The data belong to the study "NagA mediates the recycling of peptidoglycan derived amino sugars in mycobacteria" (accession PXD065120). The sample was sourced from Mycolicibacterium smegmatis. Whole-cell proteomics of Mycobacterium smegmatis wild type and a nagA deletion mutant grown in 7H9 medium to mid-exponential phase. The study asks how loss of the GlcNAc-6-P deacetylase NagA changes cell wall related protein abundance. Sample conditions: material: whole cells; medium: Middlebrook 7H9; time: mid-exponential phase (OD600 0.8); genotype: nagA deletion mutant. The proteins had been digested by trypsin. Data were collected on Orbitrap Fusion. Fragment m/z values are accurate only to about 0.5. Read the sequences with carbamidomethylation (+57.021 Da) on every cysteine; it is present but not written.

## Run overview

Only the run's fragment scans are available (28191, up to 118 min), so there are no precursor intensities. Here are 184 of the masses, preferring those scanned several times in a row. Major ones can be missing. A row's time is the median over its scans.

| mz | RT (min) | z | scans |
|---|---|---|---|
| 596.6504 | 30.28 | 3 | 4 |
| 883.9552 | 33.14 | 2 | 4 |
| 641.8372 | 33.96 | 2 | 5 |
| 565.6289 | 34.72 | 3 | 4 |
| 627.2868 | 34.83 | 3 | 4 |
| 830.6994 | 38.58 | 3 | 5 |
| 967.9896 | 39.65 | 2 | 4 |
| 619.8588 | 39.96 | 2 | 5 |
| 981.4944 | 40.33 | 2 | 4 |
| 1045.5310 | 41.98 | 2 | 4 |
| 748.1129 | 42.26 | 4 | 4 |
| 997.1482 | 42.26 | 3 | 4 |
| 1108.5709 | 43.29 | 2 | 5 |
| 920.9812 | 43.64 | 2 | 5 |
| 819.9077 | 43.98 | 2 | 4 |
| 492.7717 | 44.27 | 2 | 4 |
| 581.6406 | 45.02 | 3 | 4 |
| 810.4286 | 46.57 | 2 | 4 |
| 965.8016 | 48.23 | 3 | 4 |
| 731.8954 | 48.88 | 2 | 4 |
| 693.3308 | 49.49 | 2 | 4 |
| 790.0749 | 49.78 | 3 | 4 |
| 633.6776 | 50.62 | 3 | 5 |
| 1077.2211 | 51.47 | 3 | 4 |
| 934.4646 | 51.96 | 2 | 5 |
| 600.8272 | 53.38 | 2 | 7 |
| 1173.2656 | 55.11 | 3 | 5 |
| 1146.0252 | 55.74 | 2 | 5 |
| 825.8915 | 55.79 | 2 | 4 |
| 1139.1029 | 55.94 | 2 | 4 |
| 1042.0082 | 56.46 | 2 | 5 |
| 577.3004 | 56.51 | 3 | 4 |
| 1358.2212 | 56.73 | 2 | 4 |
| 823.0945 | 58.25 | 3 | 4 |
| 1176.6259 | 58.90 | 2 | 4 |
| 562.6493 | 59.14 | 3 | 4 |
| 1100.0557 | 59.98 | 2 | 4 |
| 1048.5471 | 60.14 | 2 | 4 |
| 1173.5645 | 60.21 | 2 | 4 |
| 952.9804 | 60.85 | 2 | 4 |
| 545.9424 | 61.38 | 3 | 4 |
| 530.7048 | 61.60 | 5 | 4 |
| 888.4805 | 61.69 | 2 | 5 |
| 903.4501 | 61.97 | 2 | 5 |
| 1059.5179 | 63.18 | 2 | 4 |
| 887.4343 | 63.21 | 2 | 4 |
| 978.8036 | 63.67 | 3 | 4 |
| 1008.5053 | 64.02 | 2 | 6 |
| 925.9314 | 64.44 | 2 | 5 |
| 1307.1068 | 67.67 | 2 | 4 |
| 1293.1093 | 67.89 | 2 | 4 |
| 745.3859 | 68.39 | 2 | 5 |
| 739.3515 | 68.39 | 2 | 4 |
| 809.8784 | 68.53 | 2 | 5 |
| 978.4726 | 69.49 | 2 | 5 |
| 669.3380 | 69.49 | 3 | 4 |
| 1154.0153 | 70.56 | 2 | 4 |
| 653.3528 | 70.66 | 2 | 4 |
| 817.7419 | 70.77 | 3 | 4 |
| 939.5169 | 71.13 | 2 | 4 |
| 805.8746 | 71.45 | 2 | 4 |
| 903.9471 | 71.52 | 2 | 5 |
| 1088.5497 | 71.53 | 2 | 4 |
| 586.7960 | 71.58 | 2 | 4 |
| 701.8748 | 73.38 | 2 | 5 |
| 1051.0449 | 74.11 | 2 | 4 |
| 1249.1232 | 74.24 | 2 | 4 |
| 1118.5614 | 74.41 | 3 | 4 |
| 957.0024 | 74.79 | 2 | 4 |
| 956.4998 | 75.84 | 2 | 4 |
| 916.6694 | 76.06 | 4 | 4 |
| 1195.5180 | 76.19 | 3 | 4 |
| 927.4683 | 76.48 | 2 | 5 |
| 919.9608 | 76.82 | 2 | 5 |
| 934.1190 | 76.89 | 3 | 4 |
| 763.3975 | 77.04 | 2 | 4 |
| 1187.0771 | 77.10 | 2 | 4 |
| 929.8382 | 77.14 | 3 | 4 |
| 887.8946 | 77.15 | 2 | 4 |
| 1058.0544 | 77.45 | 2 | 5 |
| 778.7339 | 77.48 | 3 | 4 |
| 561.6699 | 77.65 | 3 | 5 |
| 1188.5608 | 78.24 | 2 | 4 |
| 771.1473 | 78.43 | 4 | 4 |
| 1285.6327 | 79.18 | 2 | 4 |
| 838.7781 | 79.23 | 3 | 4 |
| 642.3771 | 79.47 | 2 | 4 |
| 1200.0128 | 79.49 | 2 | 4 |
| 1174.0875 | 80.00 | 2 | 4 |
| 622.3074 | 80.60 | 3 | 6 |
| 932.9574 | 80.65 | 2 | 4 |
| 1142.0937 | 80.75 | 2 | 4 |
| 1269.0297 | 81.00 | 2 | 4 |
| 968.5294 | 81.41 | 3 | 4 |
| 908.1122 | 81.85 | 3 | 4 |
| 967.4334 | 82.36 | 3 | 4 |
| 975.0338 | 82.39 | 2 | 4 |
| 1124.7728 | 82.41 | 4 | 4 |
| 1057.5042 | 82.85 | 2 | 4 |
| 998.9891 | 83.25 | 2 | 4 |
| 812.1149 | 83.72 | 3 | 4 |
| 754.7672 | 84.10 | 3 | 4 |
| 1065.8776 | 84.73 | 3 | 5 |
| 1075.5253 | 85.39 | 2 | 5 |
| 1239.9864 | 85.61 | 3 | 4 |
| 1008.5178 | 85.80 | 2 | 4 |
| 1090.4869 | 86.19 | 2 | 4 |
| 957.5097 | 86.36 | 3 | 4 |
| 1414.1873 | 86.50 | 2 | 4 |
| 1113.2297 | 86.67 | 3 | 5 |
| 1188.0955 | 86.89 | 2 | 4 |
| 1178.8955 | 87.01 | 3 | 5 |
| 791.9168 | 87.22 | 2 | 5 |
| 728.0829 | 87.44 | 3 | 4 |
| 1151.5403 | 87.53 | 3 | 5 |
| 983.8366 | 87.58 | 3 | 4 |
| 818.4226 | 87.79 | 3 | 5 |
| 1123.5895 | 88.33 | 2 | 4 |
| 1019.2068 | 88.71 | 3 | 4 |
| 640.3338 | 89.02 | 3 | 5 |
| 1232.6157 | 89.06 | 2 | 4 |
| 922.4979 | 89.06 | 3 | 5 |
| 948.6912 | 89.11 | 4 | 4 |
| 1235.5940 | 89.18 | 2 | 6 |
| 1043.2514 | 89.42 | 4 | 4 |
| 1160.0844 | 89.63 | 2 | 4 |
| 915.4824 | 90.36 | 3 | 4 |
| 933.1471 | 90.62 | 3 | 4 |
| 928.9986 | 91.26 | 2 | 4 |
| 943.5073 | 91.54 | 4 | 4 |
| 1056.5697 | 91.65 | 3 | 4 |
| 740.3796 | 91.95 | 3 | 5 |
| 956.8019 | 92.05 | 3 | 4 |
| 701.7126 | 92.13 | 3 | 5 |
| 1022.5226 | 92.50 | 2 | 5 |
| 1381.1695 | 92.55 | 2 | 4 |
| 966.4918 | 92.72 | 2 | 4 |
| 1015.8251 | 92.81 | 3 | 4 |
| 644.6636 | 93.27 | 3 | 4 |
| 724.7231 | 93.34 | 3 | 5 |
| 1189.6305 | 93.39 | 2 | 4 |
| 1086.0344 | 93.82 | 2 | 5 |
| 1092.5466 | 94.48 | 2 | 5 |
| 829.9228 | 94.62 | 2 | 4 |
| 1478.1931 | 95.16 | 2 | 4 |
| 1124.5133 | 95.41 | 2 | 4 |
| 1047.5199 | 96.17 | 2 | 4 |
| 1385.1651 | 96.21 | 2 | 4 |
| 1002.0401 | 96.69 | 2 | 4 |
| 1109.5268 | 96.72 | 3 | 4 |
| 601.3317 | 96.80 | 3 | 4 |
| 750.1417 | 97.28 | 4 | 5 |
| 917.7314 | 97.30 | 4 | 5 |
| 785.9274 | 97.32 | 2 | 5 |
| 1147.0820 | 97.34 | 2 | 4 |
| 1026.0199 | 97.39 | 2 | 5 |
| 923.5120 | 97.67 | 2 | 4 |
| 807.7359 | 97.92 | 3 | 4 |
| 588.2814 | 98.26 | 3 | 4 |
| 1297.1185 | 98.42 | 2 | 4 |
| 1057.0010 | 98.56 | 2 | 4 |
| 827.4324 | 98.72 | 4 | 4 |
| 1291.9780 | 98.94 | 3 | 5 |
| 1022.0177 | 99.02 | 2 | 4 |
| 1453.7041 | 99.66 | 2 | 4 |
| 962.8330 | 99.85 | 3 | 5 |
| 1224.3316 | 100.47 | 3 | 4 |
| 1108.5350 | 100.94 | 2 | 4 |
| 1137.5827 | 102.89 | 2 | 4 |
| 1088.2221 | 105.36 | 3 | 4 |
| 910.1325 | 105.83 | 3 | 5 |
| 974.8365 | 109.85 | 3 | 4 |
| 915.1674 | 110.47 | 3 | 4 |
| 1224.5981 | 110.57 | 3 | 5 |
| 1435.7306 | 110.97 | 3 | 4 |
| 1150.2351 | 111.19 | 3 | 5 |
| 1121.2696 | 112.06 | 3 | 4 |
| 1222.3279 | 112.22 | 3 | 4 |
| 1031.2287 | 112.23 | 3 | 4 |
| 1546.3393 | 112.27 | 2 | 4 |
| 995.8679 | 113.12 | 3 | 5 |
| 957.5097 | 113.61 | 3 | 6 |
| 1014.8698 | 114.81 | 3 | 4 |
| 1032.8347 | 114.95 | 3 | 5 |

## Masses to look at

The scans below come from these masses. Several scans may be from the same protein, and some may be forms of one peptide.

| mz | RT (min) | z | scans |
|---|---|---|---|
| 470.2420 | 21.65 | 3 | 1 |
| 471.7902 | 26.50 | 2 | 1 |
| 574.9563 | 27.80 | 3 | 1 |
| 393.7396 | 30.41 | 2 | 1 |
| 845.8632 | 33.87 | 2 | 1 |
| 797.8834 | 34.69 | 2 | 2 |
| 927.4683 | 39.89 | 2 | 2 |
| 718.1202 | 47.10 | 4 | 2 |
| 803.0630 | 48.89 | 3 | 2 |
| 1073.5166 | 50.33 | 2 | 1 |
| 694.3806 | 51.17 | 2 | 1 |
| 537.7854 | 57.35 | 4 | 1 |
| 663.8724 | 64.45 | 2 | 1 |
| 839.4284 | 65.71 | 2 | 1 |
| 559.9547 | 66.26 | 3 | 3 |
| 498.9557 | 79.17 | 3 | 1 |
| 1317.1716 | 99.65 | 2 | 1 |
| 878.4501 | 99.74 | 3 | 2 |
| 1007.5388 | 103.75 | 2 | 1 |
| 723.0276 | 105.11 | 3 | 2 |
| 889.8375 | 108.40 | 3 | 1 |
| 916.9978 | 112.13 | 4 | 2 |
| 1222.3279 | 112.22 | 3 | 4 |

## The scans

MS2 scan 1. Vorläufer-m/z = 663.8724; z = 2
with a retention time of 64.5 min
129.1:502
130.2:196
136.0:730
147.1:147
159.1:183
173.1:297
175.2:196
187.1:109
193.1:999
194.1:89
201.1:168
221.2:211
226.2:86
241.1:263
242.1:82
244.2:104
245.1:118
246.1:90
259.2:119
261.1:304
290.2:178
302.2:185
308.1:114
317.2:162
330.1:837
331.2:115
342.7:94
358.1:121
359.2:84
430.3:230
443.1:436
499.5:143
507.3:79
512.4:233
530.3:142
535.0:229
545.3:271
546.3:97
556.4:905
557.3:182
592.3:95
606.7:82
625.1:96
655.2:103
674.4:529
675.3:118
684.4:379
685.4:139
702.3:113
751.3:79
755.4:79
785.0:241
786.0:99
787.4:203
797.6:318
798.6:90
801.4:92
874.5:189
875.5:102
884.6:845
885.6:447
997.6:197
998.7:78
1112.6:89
ID: (+42.01)-TDALSLKPNLGR
Estimated probability: 99%
What each peak is: {"175.2": "y1+", "241.1": "b2-H2O+", "259.2": "b2+", "302.2": "a3+", "330.1": "b3+", "342.7": "y6++", "443.1": "y8++ or b4+", "499.5": "y9++", "512.4": "b5-H2O+", "530.3": "b5+", "535.0": "y10++", "556.4": "y5+", "557.3": "y5+ iso1", "592.3": "y11++", "684.4": "y6+", "685.4": "y6+ iso1", "797.6": "y7+", "798.6": "y7+ iso1", "884.6": "y8+", "885.6": "y8+ iso1", "997.6": "y9+", "998.7": "y9+ iso1"}

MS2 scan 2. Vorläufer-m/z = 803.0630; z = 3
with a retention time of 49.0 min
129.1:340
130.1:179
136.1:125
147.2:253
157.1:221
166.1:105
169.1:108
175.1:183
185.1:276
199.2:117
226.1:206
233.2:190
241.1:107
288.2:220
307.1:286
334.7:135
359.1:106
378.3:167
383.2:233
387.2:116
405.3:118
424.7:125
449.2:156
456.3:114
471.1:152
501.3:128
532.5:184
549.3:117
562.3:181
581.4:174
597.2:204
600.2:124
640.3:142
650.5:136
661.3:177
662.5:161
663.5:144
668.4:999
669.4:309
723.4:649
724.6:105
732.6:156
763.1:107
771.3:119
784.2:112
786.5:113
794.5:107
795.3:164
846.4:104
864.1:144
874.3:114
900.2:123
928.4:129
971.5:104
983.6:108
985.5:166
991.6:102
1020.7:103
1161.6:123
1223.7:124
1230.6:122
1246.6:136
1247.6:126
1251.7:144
ID: TREPLAPYGSSSPAM(+15.99)NAVIAACK
Estimated probability: 99%
What each peak is: {"129.1": "y1-H2O+", "136.1": "Y immonium", "147.2": "y1+", "241.1": "b2-NH3+", "307.1": "y2+", "334.7": "b6++", "359.1": "a3+", "378.3": "y3+", "383.2": "b7++", "387.2": "b3+", "449.2": "y4+", "456.3": "a4+", "562.3": "y5+", "581.4": "y11++", "640.3": "a6+", "661.3": "y6+", "668.4": "b6+ or y13++", "732.6": "y7+", "846.4": "y8+", "985.5": "b9+", "1161.6": "y11+", "1230.6": "y12-H2O+", "1246.6": "b12+", "1247.6": "b12+ iso1"}

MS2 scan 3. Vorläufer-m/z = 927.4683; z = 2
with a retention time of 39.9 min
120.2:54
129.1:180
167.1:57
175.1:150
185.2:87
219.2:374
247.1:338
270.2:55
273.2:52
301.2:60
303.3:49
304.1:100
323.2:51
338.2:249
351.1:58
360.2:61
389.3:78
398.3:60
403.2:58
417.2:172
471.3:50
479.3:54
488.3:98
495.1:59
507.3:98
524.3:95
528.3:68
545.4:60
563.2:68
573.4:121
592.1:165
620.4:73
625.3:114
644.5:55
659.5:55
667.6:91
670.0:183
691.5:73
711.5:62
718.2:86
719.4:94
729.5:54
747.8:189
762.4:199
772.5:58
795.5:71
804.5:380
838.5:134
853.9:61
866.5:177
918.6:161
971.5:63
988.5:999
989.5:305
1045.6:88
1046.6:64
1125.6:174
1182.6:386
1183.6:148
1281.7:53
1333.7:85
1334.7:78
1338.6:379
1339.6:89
ID: FVLGVGVGHPEHTGEYR
Estimated probability: 99%
What each peak is: {"175.1": "y1+", "219.2": "a2+", "247.1": "b2+", "338.2": "y2+", "360.2": "b3+", "389.3": "a4+", "417.2": "b4+", "488.3": "a5+", "507.3": "y4-NH3+", "524.3": "y4+", "545.4": "a6+", "563.2": "y9++", "573.4": "b6+", "592.1": "y10++", "625.3": "y5+", "644.5": "a7+", "670.0": "y12++", "711.5": "b8-H2O+", "719.4": "y13++", "729.5": "b8+", "747.8": "y14++", "762.4": "y6+", "795.5": "y15-H2O++", "804.5": "y15++", "838.5": "a9+", "853.9": "y16++", "866.5": "b9+", "918.6": "precursor-H2O++", "971.5": "y8-NH3+", "988.5": "y8+", "989.5": "y8+ iso1", "1125.6": "y9+", "1182.6": "y10+", "1183.6": "y10+ iso1", "1281.7": "y11+", "1338.6": "y12+", "1339.6": "y12+ iso1"}

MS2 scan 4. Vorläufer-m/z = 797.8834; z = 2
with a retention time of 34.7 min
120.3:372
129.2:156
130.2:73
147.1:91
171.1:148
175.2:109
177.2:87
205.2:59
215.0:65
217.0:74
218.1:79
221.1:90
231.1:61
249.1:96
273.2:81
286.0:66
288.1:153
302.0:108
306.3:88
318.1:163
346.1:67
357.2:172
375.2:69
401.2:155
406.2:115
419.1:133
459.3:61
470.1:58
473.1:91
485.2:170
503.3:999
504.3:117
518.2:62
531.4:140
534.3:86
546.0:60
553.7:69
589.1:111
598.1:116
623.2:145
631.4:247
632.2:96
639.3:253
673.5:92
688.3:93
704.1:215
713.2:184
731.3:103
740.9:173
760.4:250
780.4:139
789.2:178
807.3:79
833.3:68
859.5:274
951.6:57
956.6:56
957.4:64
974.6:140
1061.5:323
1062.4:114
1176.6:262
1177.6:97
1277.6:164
ID: LGFTDSDVEKPGSDK
Estimated probability: 99%
What each peak is: {"120.3": "F immonium", "129.2": "y1-H2O+", "147.1": "y1+", "171.1": "b2+", "318.1": "b3+", "401.2": "b4-H2O+", "406.2": "y4+", "419.1": "b4+", "485.2": "y5-H2O+", "503.3": "y5+", "504.3": "y5+ iso1", "531.4": "y10++", "534.3": "b5+", "631.4": "y6+", "639.3": "y12++", "713.2": "y13++", "760.4": "y7+", "789.2": "precursor-H2O++", "859.5": "y8+", "956.6": "y9-H2O+", "957.4": "y9-NH3+", "974.6": "y9+", "1061.5": "y10+", "1062.4": "y10+ iso1", "1176.6": "y11+", "1177.6": "y11+ iso1", "1277.6": "y12+"}

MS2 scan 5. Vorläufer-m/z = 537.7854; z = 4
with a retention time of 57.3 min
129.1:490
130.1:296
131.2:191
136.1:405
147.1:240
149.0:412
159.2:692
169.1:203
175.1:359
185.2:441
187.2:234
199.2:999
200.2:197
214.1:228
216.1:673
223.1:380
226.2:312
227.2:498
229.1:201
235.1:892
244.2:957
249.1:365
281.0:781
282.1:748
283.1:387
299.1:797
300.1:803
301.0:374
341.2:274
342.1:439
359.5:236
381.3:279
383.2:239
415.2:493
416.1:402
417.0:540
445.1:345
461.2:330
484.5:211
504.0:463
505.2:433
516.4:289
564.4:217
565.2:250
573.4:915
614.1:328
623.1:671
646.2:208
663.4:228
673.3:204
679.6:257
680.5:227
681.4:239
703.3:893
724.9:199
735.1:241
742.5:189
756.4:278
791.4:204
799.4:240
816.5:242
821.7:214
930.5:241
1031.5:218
ID: LLDFSSQLVNTNIGHQHPK
Estimated probability: 99%
What each peak is: {"129.1": "y1-H2O+", "147.1": "y1+", "199.2": "a2+", "226.2": "y2-H2O+", "227.2": "b2+", "244.2": "y2+", "342.1": "b3+", "381.3": "y3+", "516.4": "y9++", "564.4": "y10-H2O++", "573.4": "y10++", "623.1": "y11++", "646.2": "y5+", "663.4": "b6+", "679.6": "y12++", "703.3": "y6+", "791.4": "b7+", "799.4": "y7-NH3+", "816.5": "y7+", "930.5": "y8+", "1031.5": "y9+"}

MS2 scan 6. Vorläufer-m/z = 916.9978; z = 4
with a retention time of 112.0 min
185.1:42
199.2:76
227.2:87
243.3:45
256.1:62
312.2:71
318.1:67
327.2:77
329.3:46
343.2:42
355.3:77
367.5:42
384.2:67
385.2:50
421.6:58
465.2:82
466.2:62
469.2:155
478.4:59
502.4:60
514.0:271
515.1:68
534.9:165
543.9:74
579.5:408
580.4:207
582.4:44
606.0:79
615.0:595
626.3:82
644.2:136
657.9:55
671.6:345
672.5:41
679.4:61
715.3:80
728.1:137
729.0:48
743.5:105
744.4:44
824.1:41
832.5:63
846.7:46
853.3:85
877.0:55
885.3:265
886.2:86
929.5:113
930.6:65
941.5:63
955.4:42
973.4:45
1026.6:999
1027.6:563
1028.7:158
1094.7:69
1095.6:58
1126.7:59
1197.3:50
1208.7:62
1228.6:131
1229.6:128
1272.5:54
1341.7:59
ID: LIQM(+15.99)EGPSTIAAIILESIPGTAGIM(+15.99)VPPPGYLAGVR
Estimated probability: 90%
What each peak is: {"199.2": "a2+", "227.2": "b2+", "256.1": "y2-H2O+", "327.2": "a3+", "355.3": "b3+", "384.2": "y4-H2O+", "465.2": "y9++", "502.4": "b4+", "514.0": "y10++", "579.5": "b11++", "615.0": "b12++", "671.6": "b13++", "728.1": "b14++", "832.5": "y8+", "885.3": "y18++", "929.5": "y9+", "930.6": "y9+ iso1", "941.5": "y19++", "955.4": "b9-H2O+", "973.4": "b9+", "1026.6": "y10+", "1027.6": "y10+ iso1", "1197.3": "b24++", "1228.6": "b12+", "1229.6": "b12+ iso1", "1341.7": "b13+"}

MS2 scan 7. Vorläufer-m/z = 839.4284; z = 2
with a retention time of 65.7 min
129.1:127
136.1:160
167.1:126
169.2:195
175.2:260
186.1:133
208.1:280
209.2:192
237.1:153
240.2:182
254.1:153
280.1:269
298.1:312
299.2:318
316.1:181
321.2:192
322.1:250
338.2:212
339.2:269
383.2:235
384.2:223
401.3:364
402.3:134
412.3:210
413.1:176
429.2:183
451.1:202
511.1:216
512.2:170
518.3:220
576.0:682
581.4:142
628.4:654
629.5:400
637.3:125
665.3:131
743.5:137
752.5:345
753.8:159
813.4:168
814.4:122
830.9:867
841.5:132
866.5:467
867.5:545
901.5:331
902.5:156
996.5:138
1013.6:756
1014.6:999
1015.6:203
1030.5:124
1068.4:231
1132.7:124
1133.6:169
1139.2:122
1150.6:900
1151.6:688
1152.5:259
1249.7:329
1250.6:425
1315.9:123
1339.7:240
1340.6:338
ID: GNSGIVHFNGPFLYR
Estimated probability: 99%
What each peak is: {"136.1": "Y immonium", "175.2": "y1+", "298.1": "b4-H2O+", "299.2": "b4-NH3+", "316.1": "b4+", "321.2": "y2-NH3+", "338.2": "y2+", "401.3": "a5+", "412.3": "b5-NH3+", "429.2": "b5+", "576.0": "y9++", "581.4": "y4-NH3+", "637.3": "a7+", "665.3": "b7+", "752.5": "y6+", "830.9": "precursor-H2O++", "866.5": "y7+", "996.5": "y8-NH3+", "1013.6": "y8+", "1150.6": "y9+", "1151.6": "y9+ iso1", "1249.7": "y10+", "1340.6": "b13+"}

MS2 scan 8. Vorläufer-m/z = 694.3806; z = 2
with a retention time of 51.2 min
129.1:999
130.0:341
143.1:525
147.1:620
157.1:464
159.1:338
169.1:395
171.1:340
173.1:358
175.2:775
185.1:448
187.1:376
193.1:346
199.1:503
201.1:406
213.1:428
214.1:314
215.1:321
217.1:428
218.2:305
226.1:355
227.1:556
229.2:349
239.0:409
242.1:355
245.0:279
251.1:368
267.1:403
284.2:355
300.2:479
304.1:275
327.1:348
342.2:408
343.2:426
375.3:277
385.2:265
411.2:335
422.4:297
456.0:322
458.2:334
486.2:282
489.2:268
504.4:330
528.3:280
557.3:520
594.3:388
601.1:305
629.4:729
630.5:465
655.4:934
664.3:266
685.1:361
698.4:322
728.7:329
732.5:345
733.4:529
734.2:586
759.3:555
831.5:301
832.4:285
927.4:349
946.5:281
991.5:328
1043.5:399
ID: IIDNAAVSAASVTR
Estimated probability: 60%
What each peak is: {"157.1": "y1-H2O+", "175.2": "y1+", "199.1": "a2+", "227.1": "b2+", "342.2": "b3+", "375.3": "y3+", "422.4": "y9-H2O++"}

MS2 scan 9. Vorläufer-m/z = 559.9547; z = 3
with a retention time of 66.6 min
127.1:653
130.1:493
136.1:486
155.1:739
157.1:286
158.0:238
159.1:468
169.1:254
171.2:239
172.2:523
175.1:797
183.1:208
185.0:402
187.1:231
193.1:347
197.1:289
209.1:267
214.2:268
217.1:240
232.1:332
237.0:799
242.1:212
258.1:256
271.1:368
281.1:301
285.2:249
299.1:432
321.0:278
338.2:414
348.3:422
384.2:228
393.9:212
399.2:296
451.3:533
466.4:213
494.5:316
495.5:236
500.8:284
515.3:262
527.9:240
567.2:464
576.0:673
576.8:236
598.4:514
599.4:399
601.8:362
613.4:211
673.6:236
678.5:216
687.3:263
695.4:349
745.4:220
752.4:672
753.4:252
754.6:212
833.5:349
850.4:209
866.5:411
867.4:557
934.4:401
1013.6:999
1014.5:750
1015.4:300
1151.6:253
Same neutral mass as scan 7, in a different charge state. The peaks in common include that scan's y1+, y2+, y6+, y7+, y8+ and y9++.
ID: GNSGIVHFNGPFLYR
Estimated probability: 99%
What each peak is: {"136.1": "Y immonium", "155.1": "b2-NH3+", "157.1": "y1-H2O+", "172.2": "b2+", "175.1": "y1+", "242.1": "b3-NH3+", "299.1": "b4-NH3+", "338.2": "y2+", "348.3": "y5++", "384.2": "y9+++", "451.3": "y3+", "576.0": "y9++", "598.4": "y4+", "695.4": "y5+", "752.4": "y6+", "753.4": "y6+ iso1", "866.5": "y7+", "1013.6": "y8+", "1014.5": "y8+ iso1"}

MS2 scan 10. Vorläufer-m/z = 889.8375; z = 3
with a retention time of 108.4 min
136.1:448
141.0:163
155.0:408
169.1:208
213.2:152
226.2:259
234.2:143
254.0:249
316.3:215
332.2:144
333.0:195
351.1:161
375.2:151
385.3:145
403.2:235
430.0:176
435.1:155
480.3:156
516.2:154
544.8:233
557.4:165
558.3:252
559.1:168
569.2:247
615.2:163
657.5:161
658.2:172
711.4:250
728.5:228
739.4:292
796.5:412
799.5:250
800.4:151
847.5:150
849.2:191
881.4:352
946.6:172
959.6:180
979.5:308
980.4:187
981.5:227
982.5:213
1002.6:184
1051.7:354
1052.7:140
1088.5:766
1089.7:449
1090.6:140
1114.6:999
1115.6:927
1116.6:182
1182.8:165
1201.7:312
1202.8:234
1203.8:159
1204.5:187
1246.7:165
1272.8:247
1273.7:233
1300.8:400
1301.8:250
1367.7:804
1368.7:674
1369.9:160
ID: RLDALGIGYEIVPGVPAFAAVAAALGR
Estimated probability: 99%
What each peak is: {"136.1": "Y immonium", "385.3": "b3+", "480.3": "b9++", "544.8": "b10++", "558.3": "y6+", "569.2": "b5+", "657.5": "y7+", "711.4": "y8-NH3+ or a7+", "739.4": "b7+", "796.5": "b8+", "799.5": "y9+", "800.4": "y9+ iso1", "946.6": "y10+", "959.6": "b9+", "1088.5": "b10+", "1089.7": "b10+ iso1", "1114.6": "y12+", "1201.7": "b11+", "1202.8": "b11+ iso1", "1300.8": "b12+", "1301.8": "b12+ iso1", "1367.7": "y15+", "1368.7": "y15+ iso1"}

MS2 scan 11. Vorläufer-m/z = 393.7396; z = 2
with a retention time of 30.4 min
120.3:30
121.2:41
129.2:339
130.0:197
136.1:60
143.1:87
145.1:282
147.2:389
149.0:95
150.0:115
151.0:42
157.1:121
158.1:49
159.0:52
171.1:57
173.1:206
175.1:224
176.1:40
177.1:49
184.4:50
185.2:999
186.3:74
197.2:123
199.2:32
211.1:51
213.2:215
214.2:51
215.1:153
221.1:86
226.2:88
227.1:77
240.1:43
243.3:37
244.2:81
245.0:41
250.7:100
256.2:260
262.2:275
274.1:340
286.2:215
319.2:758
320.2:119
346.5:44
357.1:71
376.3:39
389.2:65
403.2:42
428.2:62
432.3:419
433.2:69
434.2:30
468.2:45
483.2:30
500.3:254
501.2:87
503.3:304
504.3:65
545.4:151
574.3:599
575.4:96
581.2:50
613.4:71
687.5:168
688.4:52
ID: VLAALGDK
Estimated probability: 99%
What each peak is: {"129.2": "y1-H2O+", "147.2": "y1+", "185.2": "a2+", "213.2": "b2+", "244.2": "y2-H2O+", "256.2": "a3+", "262.2": "y2+", "319.2": "y3+", "432.3": "y4+", "433.2": "y4+ iso1", "503.3": "y5+", "504.3": "y5+ iso1", "574.3": "y6+", "575.4": "y6+ iso1", "687.5": "y7+", "688.4": "y7+ iso1"}

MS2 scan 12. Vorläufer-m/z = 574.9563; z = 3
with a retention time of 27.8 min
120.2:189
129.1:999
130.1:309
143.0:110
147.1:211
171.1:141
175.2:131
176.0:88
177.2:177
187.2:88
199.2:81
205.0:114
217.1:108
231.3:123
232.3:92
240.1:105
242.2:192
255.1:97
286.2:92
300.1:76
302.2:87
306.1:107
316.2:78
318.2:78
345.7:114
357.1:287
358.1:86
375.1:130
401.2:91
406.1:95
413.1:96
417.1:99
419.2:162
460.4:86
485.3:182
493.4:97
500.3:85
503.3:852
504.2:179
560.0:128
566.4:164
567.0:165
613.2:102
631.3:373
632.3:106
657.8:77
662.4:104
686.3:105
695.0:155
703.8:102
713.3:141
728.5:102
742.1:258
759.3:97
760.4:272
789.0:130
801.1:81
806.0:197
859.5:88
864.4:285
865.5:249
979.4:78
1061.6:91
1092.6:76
Compared with scan 4, the neutral mass is about 128.09 Da heavier. The peaks in common include that scan's y1+, y4+, y5+, y6+, y7+, y8+ and y10+. Shifted by that mass: that scan's b5+ to 662.4 (b6+ here).
ID: KLGFTDSDVEKPGSDK
Estimated probability: 99%
What each peak is: {"129.1": "y1-H2O+", "147.1": "y1+", "175.2": "y3++", "242.2": "b2+", "316.2": "y6++", "406.1": "y4+", "503.3": "y5+", "504.2": "y5+ iso1", "631.3": "y6+", "632.3": "y6+ iso1", "662.4": "b6+", "760.4": "y7+", "789.0": "b15++ or y15-H2O++", "859.5": "y8+", "864.4": "b8+", "1061.6": "y10+", "1092.6": "b10+"}

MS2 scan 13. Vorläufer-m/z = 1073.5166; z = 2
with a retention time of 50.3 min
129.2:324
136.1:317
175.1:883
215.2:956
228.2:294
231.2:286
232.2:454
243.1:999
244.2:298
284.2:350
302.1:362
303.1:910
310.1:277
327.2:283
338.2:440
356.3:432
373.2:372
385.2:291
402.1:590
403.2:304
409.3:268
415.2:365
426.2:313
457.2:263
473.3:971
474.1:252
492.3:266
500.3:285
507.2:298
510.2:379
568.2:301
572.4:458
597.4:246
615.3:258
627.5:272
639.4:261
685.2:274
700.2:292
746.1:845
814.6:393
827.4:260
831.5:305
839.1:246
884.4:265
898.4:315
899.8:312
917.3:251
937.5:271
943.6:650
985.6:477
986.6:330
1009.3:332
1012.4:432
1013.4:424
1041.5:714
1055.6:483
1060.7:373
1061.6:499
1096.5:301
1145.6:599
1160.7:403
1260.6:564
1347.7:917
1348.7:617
ID: ELIATEAASDSDENQVAVQR
Estimated probability: 99%
What each peak is: {"175.1": "y1+", "215.2": "a2+", "243.1": "b2+", "303.1": "y2+", "338.2": "b3-H2O+", "356.3": "b3+", "385.2": "y3-NH3+", "402.1": "y3+", "409.3": "b4-H2O+", "473.3": "y4+", "474.1": "y4+ iso1", "500.3": "a5+", "572.4": "y5+", "639.4": "b6-H2O+", "814.6": "y7+", "943.6": "y8+", "1009.3": "y19++", "1145.6": "y10+", "1260.6": "y11+", "1347.7": "y12+", "1348.7": "y12+ iso1"}

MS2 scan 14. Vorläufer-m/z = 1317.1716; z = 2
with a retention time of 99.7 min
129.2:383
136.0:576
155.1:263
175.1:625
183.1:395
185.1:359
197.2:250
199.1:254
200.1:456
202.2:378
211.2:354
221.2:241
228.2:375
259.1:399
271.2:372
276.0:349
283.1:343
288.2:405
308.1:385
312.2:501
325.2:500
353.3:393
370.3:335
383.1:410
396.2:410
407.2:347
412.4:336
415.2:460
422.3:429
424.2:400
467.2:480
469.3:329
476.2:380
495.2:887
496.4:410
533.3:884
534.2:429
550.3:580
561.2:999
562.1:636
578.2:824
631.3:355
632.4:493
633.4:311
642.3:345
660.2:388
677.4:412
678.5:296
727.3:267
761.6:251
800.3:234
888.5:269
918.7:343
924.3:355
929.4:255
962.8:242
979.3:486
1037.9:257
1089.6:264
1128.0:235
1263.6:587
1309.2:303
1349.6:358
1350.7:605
ID: GVNSGYVPLGGVAISPEIYETFAHR
Estimated probability: 90%
What each peak is: {"129.2": "a2+", "136.0": "Y immonium", "175.1": "y1+", "271.2": "b3+", "312.2": "y2+", "383.1": "y3+", "415.2": "b5+", "550.3": "a6+", "561.2": "b6-NH3+", "578.2": "b6+", "631.3": "y5+", "677.4": "b7+", "979.3": "y18++", "1349.6": "y11+"}

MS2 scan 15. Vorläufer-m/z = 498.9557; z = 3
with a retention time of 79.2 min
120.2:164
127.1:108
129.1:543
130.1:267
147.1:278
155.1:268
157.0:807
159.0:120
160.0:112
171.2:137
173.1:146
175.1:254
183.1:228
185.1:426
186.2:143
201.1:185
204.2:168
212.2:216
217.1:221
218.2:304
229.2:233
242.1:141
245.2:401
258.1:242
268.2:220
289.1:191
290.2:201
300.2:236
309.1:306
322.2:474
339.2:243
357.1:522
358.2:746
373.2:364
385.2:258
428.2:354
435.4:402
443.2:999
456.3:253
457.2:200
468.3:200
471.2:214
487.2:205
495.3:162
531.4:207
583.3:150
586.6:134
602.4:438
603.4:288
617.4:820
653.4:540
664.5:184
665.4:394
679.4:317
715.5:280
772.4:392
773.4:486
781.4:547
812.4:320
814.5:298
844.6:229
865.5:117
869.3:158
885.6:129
ID: VGAEVIGPGLAELAAK
Estimated probability: 99%
What each peak is: {"129.1": "a2+ or y1-H2O+", "147.1": "y1+", "157.0": "b2+", "201.1": "y2-NH3+", "218.2": "y2+", "289.1": "y3+", "339.2": "b4-H2O+", "357.1": "b4+", "358.2": "y7++", "435.4": "y9++", "456.3": "b5+", "531.4": "y5+", "602.4": "y6+", "715.5": "y7+", "772.4": "y8+"}

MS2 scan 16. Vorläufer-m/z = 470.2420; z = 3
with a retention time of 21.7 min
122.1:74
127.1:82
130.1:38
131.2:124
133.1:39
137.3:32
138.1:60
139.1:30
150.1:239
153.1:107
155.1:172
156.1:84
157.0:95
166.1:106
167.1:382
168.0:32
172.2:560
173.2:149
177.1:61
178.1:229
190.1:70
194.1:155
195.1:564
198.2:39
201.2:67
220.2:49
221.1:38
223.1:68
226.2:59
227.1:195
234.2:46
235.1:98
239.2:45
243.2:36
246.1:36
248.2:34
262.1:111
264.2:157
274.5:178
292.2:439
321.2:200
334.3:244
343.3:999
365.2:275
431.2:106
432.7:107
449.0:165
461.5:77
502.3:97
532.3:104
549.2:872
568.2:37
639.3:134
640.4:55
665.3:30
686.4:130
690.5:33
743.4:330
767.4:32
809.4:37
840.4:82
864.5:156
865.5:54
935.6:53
ID: LCTVAPQHANAAR
Estimated probability: 90%
What each peak is: {"431.2": "y4+", "432.7": "y8++ or y12+++", "502.3": "y5+", "639.3": "y6+", "640.4": "y6+ iso1", "767.4": "y7+", "864.5": "y8+", "865.5": "y8+ iso1", "935.6": "y9+"}

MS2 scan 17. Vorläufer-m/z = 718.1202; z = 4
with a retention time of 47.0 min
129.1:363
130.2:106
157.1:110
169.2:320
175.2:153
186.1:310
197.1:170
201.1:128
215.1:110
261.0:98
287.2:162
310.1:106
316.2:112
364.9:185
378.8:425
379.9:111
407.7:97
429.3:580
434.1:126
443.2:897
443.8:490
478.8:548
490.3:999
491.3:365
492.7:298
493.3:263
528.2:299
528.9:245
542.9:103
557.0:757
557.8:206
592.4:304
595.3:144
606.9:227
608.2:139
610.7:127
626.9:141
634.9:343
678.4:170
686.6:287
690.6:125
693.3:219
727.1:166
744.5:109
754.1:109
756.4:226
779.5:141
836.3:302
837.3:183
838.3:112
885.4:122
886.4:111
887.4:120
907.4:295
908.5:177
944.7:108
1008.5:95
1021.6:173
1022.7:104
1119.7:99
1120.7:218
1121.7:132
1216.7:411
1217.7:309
ID: AFERDHEVAGVGVTGKPVIAGSSDPAFR
Estimated probability: 99%
What each peak is: {"157.1": "y1-H2O+", "175.2": "y1+", "197.1": "y3++", "201.1": "b2-H2O+", "310.1": "b5++", "378.8": "b6++", "443.2": "b7++", "490.3": "y4+", "491.3": "y4+ iso1", "492.7": "b8++", "528.2": "b9++", "557.0": "b10++", "634.9": "b12++", "756.4": "b6+", "779.5": "y7+", "836.3": "y8+", "837.3": "y8+ iso1", "885.4": "b7+", "907.4": "y9+", "908.5": "y9+ iso1", "1119.7": "y11+", "1216.7": "y12+", "1217.7": "y12+ iso1"}

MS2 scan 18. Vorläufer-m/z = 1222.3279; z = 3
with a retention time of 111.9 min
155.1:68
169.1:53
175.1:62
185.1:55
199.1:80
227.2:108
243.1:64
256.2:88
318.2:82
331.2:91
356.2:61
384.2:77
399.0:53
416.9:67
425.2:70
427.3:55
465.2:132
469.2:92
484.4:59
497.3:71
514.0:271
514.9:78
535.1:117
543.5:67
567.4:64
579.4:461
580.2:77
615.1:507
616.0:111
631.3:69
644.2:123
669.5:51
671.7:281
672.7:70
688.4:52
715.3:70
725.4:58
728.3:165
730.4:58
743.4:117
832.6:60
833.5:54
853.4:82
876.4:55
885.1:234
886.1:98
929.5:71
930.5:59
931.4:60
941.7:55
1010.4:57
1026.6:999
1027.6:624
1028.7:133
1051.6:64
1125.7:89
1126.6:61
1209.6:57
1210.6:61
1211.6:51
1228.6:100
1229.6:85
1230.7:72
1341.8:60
The same neutral mass as scan 6, at another charge and at about the same time. The peaks in common include scan 6's b13+, y8+, y9+, y9++, y10+, y10++, y18++ and y19++.
ID: LIQM(+15.99)EGPSTIAAIILESIPGTAGIM(+15.99)VPPPGYLAGVR
Estimated probability: 90%
What each peak is: {"175.1": "y1+", "227.2": "b2+", "256.2": "y2-H2O+", "331.2": "y3+", "416.9": "y8++", "465.2": "y9++", "497.3": "y5-H2O+", "514.0": "y10++", "579.4": "b11++", "615.1": "b12++", "631.3": "b5+", "688.4": "b6+", "832.6": "y8+", "885.1": "y18++", "929.5": "y9+", "941.7": "y19++", "1026.6": "y10+", "1027.6": "y10+ iso1", "1125.7": "y11+", "1126.6": "y11+ iso1", "1228.6": "b12+", "1229.6": "b12+ iso1", "1341.8": "b13+"}

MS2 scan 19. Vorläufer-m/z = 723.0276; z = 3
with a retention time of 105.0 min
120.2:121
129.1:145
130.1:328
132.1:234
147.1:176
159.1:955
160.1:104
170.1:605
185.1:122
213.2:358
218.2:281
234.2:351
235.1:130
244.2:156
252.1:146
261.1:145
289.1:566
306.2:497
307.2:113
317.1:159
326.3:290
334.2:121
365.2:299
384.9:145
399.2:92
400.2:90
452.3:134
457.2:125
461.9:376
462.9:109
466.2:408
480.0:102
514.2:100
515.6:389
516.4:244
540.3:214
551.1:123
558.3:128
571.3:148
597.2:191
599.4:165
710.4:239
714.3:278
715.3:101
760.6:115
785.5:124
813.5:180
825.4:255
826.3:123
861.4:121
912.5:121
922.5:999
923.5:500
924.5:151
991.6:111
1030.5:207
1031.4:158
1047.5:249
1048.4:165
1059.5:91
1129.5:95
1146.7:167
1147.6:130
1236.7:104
ID: WFSINHFDVVPDLMTFAK
Estimated probability: 99%
What each peak is: {"120.2": "F immonium", "129.1": "y1-H2O+", "130.1": "y1-NH3+", "147.1": "y1+", "159.1": "W immonium", "218.2": "y2+", "306.2": "a2+", "334.2": "b2+", "365.2": "y3+", "461.9": "y8++", "466.2": "y4+", "597.2": "y5+", "710.4": "y6+", "760.6": "y13++", "825.4": "y7+", "826.3": "y7+ iso1", "922.5": "y8+", "923.5": "y8+ iso1", "1030.5": "b8-NH3+", "1031.4": "b8-NH3+ iso1", "1047.5": "b8+", "1048.4": "b8+ iso1", "1146.7": "b9+", "1147.6": "b9+ iso1"}

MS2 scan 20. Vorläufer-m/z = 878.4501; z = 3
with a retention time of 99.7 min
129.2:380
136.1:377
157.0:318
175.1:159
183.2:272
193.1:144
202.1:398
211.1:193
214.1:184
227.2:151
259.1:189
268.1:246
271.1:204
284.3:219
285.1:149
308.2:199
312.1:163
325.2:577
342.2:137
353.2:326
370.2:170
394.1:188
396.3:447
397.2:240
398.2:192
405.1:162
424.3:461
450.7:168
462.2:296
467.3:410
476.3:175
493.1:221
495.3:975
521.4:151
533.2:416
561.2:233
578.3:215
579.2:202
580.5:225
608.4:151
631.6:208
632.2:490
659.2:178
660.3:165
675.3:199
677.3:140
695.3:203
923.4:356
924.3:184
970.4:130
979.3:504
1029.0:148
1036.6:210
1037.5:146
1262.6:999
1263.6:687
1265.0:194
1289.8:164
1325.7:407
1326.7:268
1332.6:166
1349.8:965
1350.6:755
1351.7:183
The same neutral mass as scan 14, in a different charge state and at about the same time. Shared peaks include scan 14's b3+, b6+, b7+, y1+, y2+, y11+ and y18++.
ID: GVNSGYVPLGGVAISPEIYETFAHR
Estimated probability: 90%
What each peak is: {"129.2": "a2+", "136.1": "Y immonium", "157.0": "b2+ or y1-H2O+", "175.1": "y1+", "271.1": "b3+", "312.1": "y2+", "462.2": "y7++", "561.2": "b6-NH3+", "578.3": "b6+", "659.2": "b7-H2O+", "675.3": "y11++", "677.3": "b7+", "923.4": "y7+", "924.3": "y7+ iso1", "979.3": "y18++", "1029.0": "y19++", "1036.6": "y8+", "1037.5": "y8+ iso1", "1262.6": "y10+", "1263.6": "y10+ iso1", "1332.6": "y11-NH3+", "1349.8": "y11+", "1350.6": "y11+ iso1"}

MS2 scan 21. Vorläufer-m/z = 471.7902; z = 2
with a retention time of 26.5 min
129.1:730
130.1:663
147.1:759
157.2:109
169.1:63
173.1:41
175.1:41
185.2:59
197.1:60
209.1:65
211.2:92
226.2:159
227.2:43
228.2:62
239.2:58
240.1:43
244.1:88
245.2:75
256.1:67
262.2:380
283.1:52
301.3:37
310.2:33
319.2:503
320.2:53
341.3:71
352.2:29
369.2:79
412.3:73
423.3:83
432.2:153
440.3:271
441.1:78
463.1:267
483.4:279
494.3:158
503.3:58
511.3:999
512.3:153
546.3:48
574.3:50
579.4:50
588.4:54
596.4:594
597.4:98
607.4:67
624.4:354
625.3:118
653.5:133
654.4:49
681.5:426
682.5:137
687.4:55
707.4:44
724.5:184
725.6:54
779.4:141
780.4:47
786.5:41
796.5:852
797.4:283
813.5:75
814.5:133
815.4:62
Against scan 11, this peptide measures about 156.10 Da heavier. The peaks in common include that scan's y1+, y2+, y3+, y4+, y5+, y6+ and y7+. Moved by the same mass: that scan's b2+ to 369.2 (b3+ here).
ID: RVLAALGDK
Estimated probability: 99%
What each peak is: {"129.1": "a1+", "147.1": "y1+", "228.2": "a2+", "239.2": "b2-NH3+", "244.1": "y2-H2O+", "256.1": "b2+", "262.2": "y2+", "301.3": "y3-H2O+", "319.2": "y3+", "341.3": "a3+", "352.2": "b3-NH3+", "369.2": "b3+", "412.3": "a4+", "423.3": "b4-NH3+", "432.2": "y4+", "440.3": "b4+", "463.1": "precursor-H2O++", "483.4": "a5+", "494.3": "b5-NH3+", "503.3": "y5+", "511.3": "b5+", "512.3": "b5+ iso1", "574.3": "y6+", "607.4": "b6-NH3+", "624.4": "b6+", "625.3": "b6+ iso1", "653.5": "a7+", "681.5": "b7+", "682.5": "b7+ iso1", "687.4": "y7+", "779.4": "b8-NH3+", "780.4": "b8-NH3+ iso1", "786.5": "y8+", "796.5": "b8+", "797.4": "b8+ iso1"}

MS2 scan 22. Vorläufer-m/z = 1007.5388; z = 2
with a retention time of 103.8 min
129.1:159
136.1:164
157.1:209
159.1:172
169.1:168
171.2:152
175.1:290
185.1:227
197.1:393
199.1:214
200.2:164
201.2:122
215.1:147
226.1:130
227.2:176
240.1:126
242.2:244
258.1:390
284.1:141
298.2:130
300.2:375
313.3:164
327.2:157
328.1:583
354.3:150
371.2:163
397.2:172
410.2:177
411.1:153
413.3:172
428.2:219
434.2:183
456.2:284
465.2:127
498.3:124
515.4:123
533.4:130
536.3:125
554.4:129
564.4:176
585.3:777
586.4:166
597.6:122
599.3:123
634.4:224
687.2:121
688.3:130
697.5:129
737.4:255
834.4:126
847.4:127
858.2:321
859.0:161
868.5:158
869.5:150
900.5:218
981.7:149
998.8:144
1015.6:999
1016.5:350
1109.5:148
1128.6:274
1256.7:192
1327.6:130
ID: (+42.01)-TAIQESTLLPNGLTVDTAK
Estimated probability: 99%
What each peak is: {"129.1": "y1-H2O+", "197.1": "b2-H2O+", "215.1": "b2+", "300.2": "a3+", "328.1": "b3+", "434.2": "y4+", "456.2": "b4+", "533.4": "y5+", "585.3": "b5+", "586.4": "b5+ iso1", "634.4": "y6+", "868.5": "b8-H2O+", "900.5": "y9-H2O+ or y17++", "998.8": "precursor-H2O++", "1015.6": "y10+", "1016.5": "y10+ iso1", "1128.6": "y11+"}

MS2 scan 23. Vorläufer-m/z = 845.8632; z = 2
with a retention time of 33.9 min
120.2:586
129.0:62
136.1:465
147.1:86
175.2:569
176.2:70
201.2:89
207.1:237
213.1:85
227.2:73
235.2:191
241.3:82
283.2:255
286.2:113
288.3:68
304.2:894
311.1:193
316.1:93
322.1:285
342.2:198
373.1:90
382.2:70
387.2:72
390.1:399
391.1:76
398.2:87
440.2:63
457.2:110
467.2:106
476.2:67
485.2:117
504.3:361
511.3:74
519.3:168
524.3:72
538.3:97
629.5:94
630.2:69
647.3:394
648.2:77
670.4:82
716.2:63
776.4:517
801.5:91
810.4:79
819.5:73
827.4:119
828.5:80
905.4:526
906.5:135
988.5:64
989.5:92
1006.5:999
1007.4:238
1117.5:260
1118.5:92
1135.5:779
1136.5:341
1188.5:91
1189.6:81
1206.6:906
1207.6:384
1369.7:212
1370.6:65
ID: SSFYAETEEQESQR
Estimated probability: 99%
What each peak is: {"120.2": "F immonium", "136.1": "Y immonium", "147.1": "a2+", "175.2": "y1+", "286.2": "y2-NH3+", "304.2": "b3-H2O+", "322.1": "b3+", "390.1": "y3+", "391.1": "y3+ iso1", "457.2": "a4+", "467.2": "b4-H2O+", "485.2": "b4+", "519.3": "y4+", "538.3": "b5-H2O+", "647.3": "y5+", "648.2": "y5+ iso1", "776.4": "y6+", "905.4": "y7+", "906.5": "y7+ iso1", "988.5": "y8-H2O+", "989.5": "y8-NH3+", "1006.5": "y8+", "1007.4": "y8+ iso1", "1117.5": "y9-H2O+", "1135.5": "y9+", "1136.5": "y9+ iso1", "1188.5": "y10-H2O+", "1189.6": "y10-H2O+ iso1", "1206.6": "y10+", "1207.6": "y10+ iso1", "1369.7": "y11+"}

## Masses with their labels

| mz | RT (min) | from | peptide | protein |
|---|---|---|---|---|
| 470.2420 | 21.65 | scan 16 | LCTVAPQHANAAR | Adenosylmethionine--8-amino-7-oxononanoate transaminase (A0QV52) |
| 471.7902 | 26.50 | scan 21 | RVLAALGDK | Luciferase-like domain-containing protein (A0QSK7) |
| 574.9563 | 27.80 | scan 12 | KLGFTDSDVEKPGSDK | Luciferase-like domain-containing protein (A0QSK7) |
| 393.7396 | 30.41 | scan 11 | VLAALGDK | Luciferase-like domain-containing protein (A0QSK7) |
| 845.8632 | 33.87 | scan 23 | SSFYAETEEQESQR | Adenosylmethionine--8-amino-7-oxononanoate transaminase (A0QV52) |
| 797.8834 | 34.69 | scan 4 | LGFTDSDVEKPGSDK | Luciferase-like domain-containing protein (A0QSK7) |
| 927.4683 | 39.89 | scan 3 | FVLGVGVGHPEHTGEYR | Luciferase-like domain-containing protein (A0QSK7) |
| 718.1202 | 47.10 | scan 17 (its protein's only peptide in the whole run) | AFERDHEVAGVGVTGKPVIAGSSDPAFR | OsmC-like protein (A0QPX5) (rests on one peptide) |
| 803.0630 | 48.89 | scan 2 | TREPLAPYGSSSPAM(+15.99)NAVIAACK | Adenosylmethionine--8-amino-7-oxononanoate transaminase (A0QV52) |
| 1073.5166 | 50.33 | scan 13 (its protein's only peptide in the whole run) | ELIATEAASDSDENQVAVQR | Transcription elongation factor GreA (A0R5S2) (rests on one peptide) |
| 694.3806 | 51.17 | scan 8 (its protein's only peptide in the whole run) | IIDNAAVSAASVTR (uncertain) | 2-methylcitrate dehydratase (A0R6R6), if the peptide is right (rests on one peptide) |
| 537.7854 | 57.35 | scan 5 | LLDFSSQLVNTNIGHQHPK | Adenosylmethionine--8-amino-7-oxononanoate transaminase (A0QV52) |
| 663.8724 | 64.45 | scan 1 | (+42.01)-TDALSLKPNLGR | Luciferase-like domain-containing protein (A0QSK7) |
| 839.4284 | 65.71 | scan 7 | GNSGIVHFNGPFLYR | Adenosylmethionine--8-amino-7-oxononanoate transaminase (A0QV52) |
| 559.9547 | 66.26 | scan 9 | GNSGIVHFNGPFLYR | Adenosylmethionine--8-amino-7-oxononanoate transaminase (A0QV52) |
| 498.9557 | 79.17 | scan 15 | VGAEVIGPGLAELAAK | Adenosylmethionine--8-amino-7-oxononanoate transaminase (A0QV52) |
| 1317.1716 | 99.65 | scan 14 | GVNSGYVPLGGVAISPEIYETFAHR | Adenosylmethionine--8-amino-7-oxononanoate transaminase (A0QV52) |
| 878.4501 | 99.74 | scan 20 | GVNSGYVPLGGVAISPEIYETFAHR | Adenosylmethionine--8-amino-7-oxononanoate transaminase (A0QV52) |
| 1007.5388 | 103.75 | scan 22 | (+42.01)-TAIQESTLLPNGLTVDTAK | Adenosylmethionine--8-amino-7-oxononanoate transaminase (A0QV52) |
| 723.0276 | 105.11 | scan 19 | WFSINHFDVVPDLMTFAK | Adenosylmethionine--8-amino-7-oxononanoate transaminase (A0QV52) |
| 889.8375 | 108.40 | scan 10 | RLDALGIGYEIVPGVPAFAAVAAALGR | cobM |
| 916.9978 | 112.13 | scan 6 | LIQM(+15.99)EGPSTIAAIILESIPGTAGIM(+15.99)VPPPGYLAGVR | Adenosylmethionine--8-amino-7-oxononanoate transaminase (A0QV52) |
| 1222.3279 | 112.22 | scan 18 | LIQM(+15.99)EGPSTIAAIILESIPGTAGIM(+15.99)VPPPGYLAGVR | Adenosylmethionine--8-amino-7-oxononanoate transaminase (A0QV52) |

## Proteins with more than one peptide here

- Scans 1, 3, 4, 11, 12 and 21: 6 peptides of Luciferase-like domain-containing protein (MSMEG_1513, A0QSK7). These scans cover residues 2-13, 93-109, 132-140 and 213-228 of its 283 residues.
- Scans 2, 5, 6, 7, 9, 14, 15, 16, 18, 19, 20, 22 and 23: 10 peptides of Adenosylmethionine--8-amino-7-oxononanoate transaminase (MSMEG_2450, A0QV52). These scans cover residues 2-20, 65-83, 95-107, 180-208, 216-251, 276-318, 355-370 and 394-416 of its 461 residues.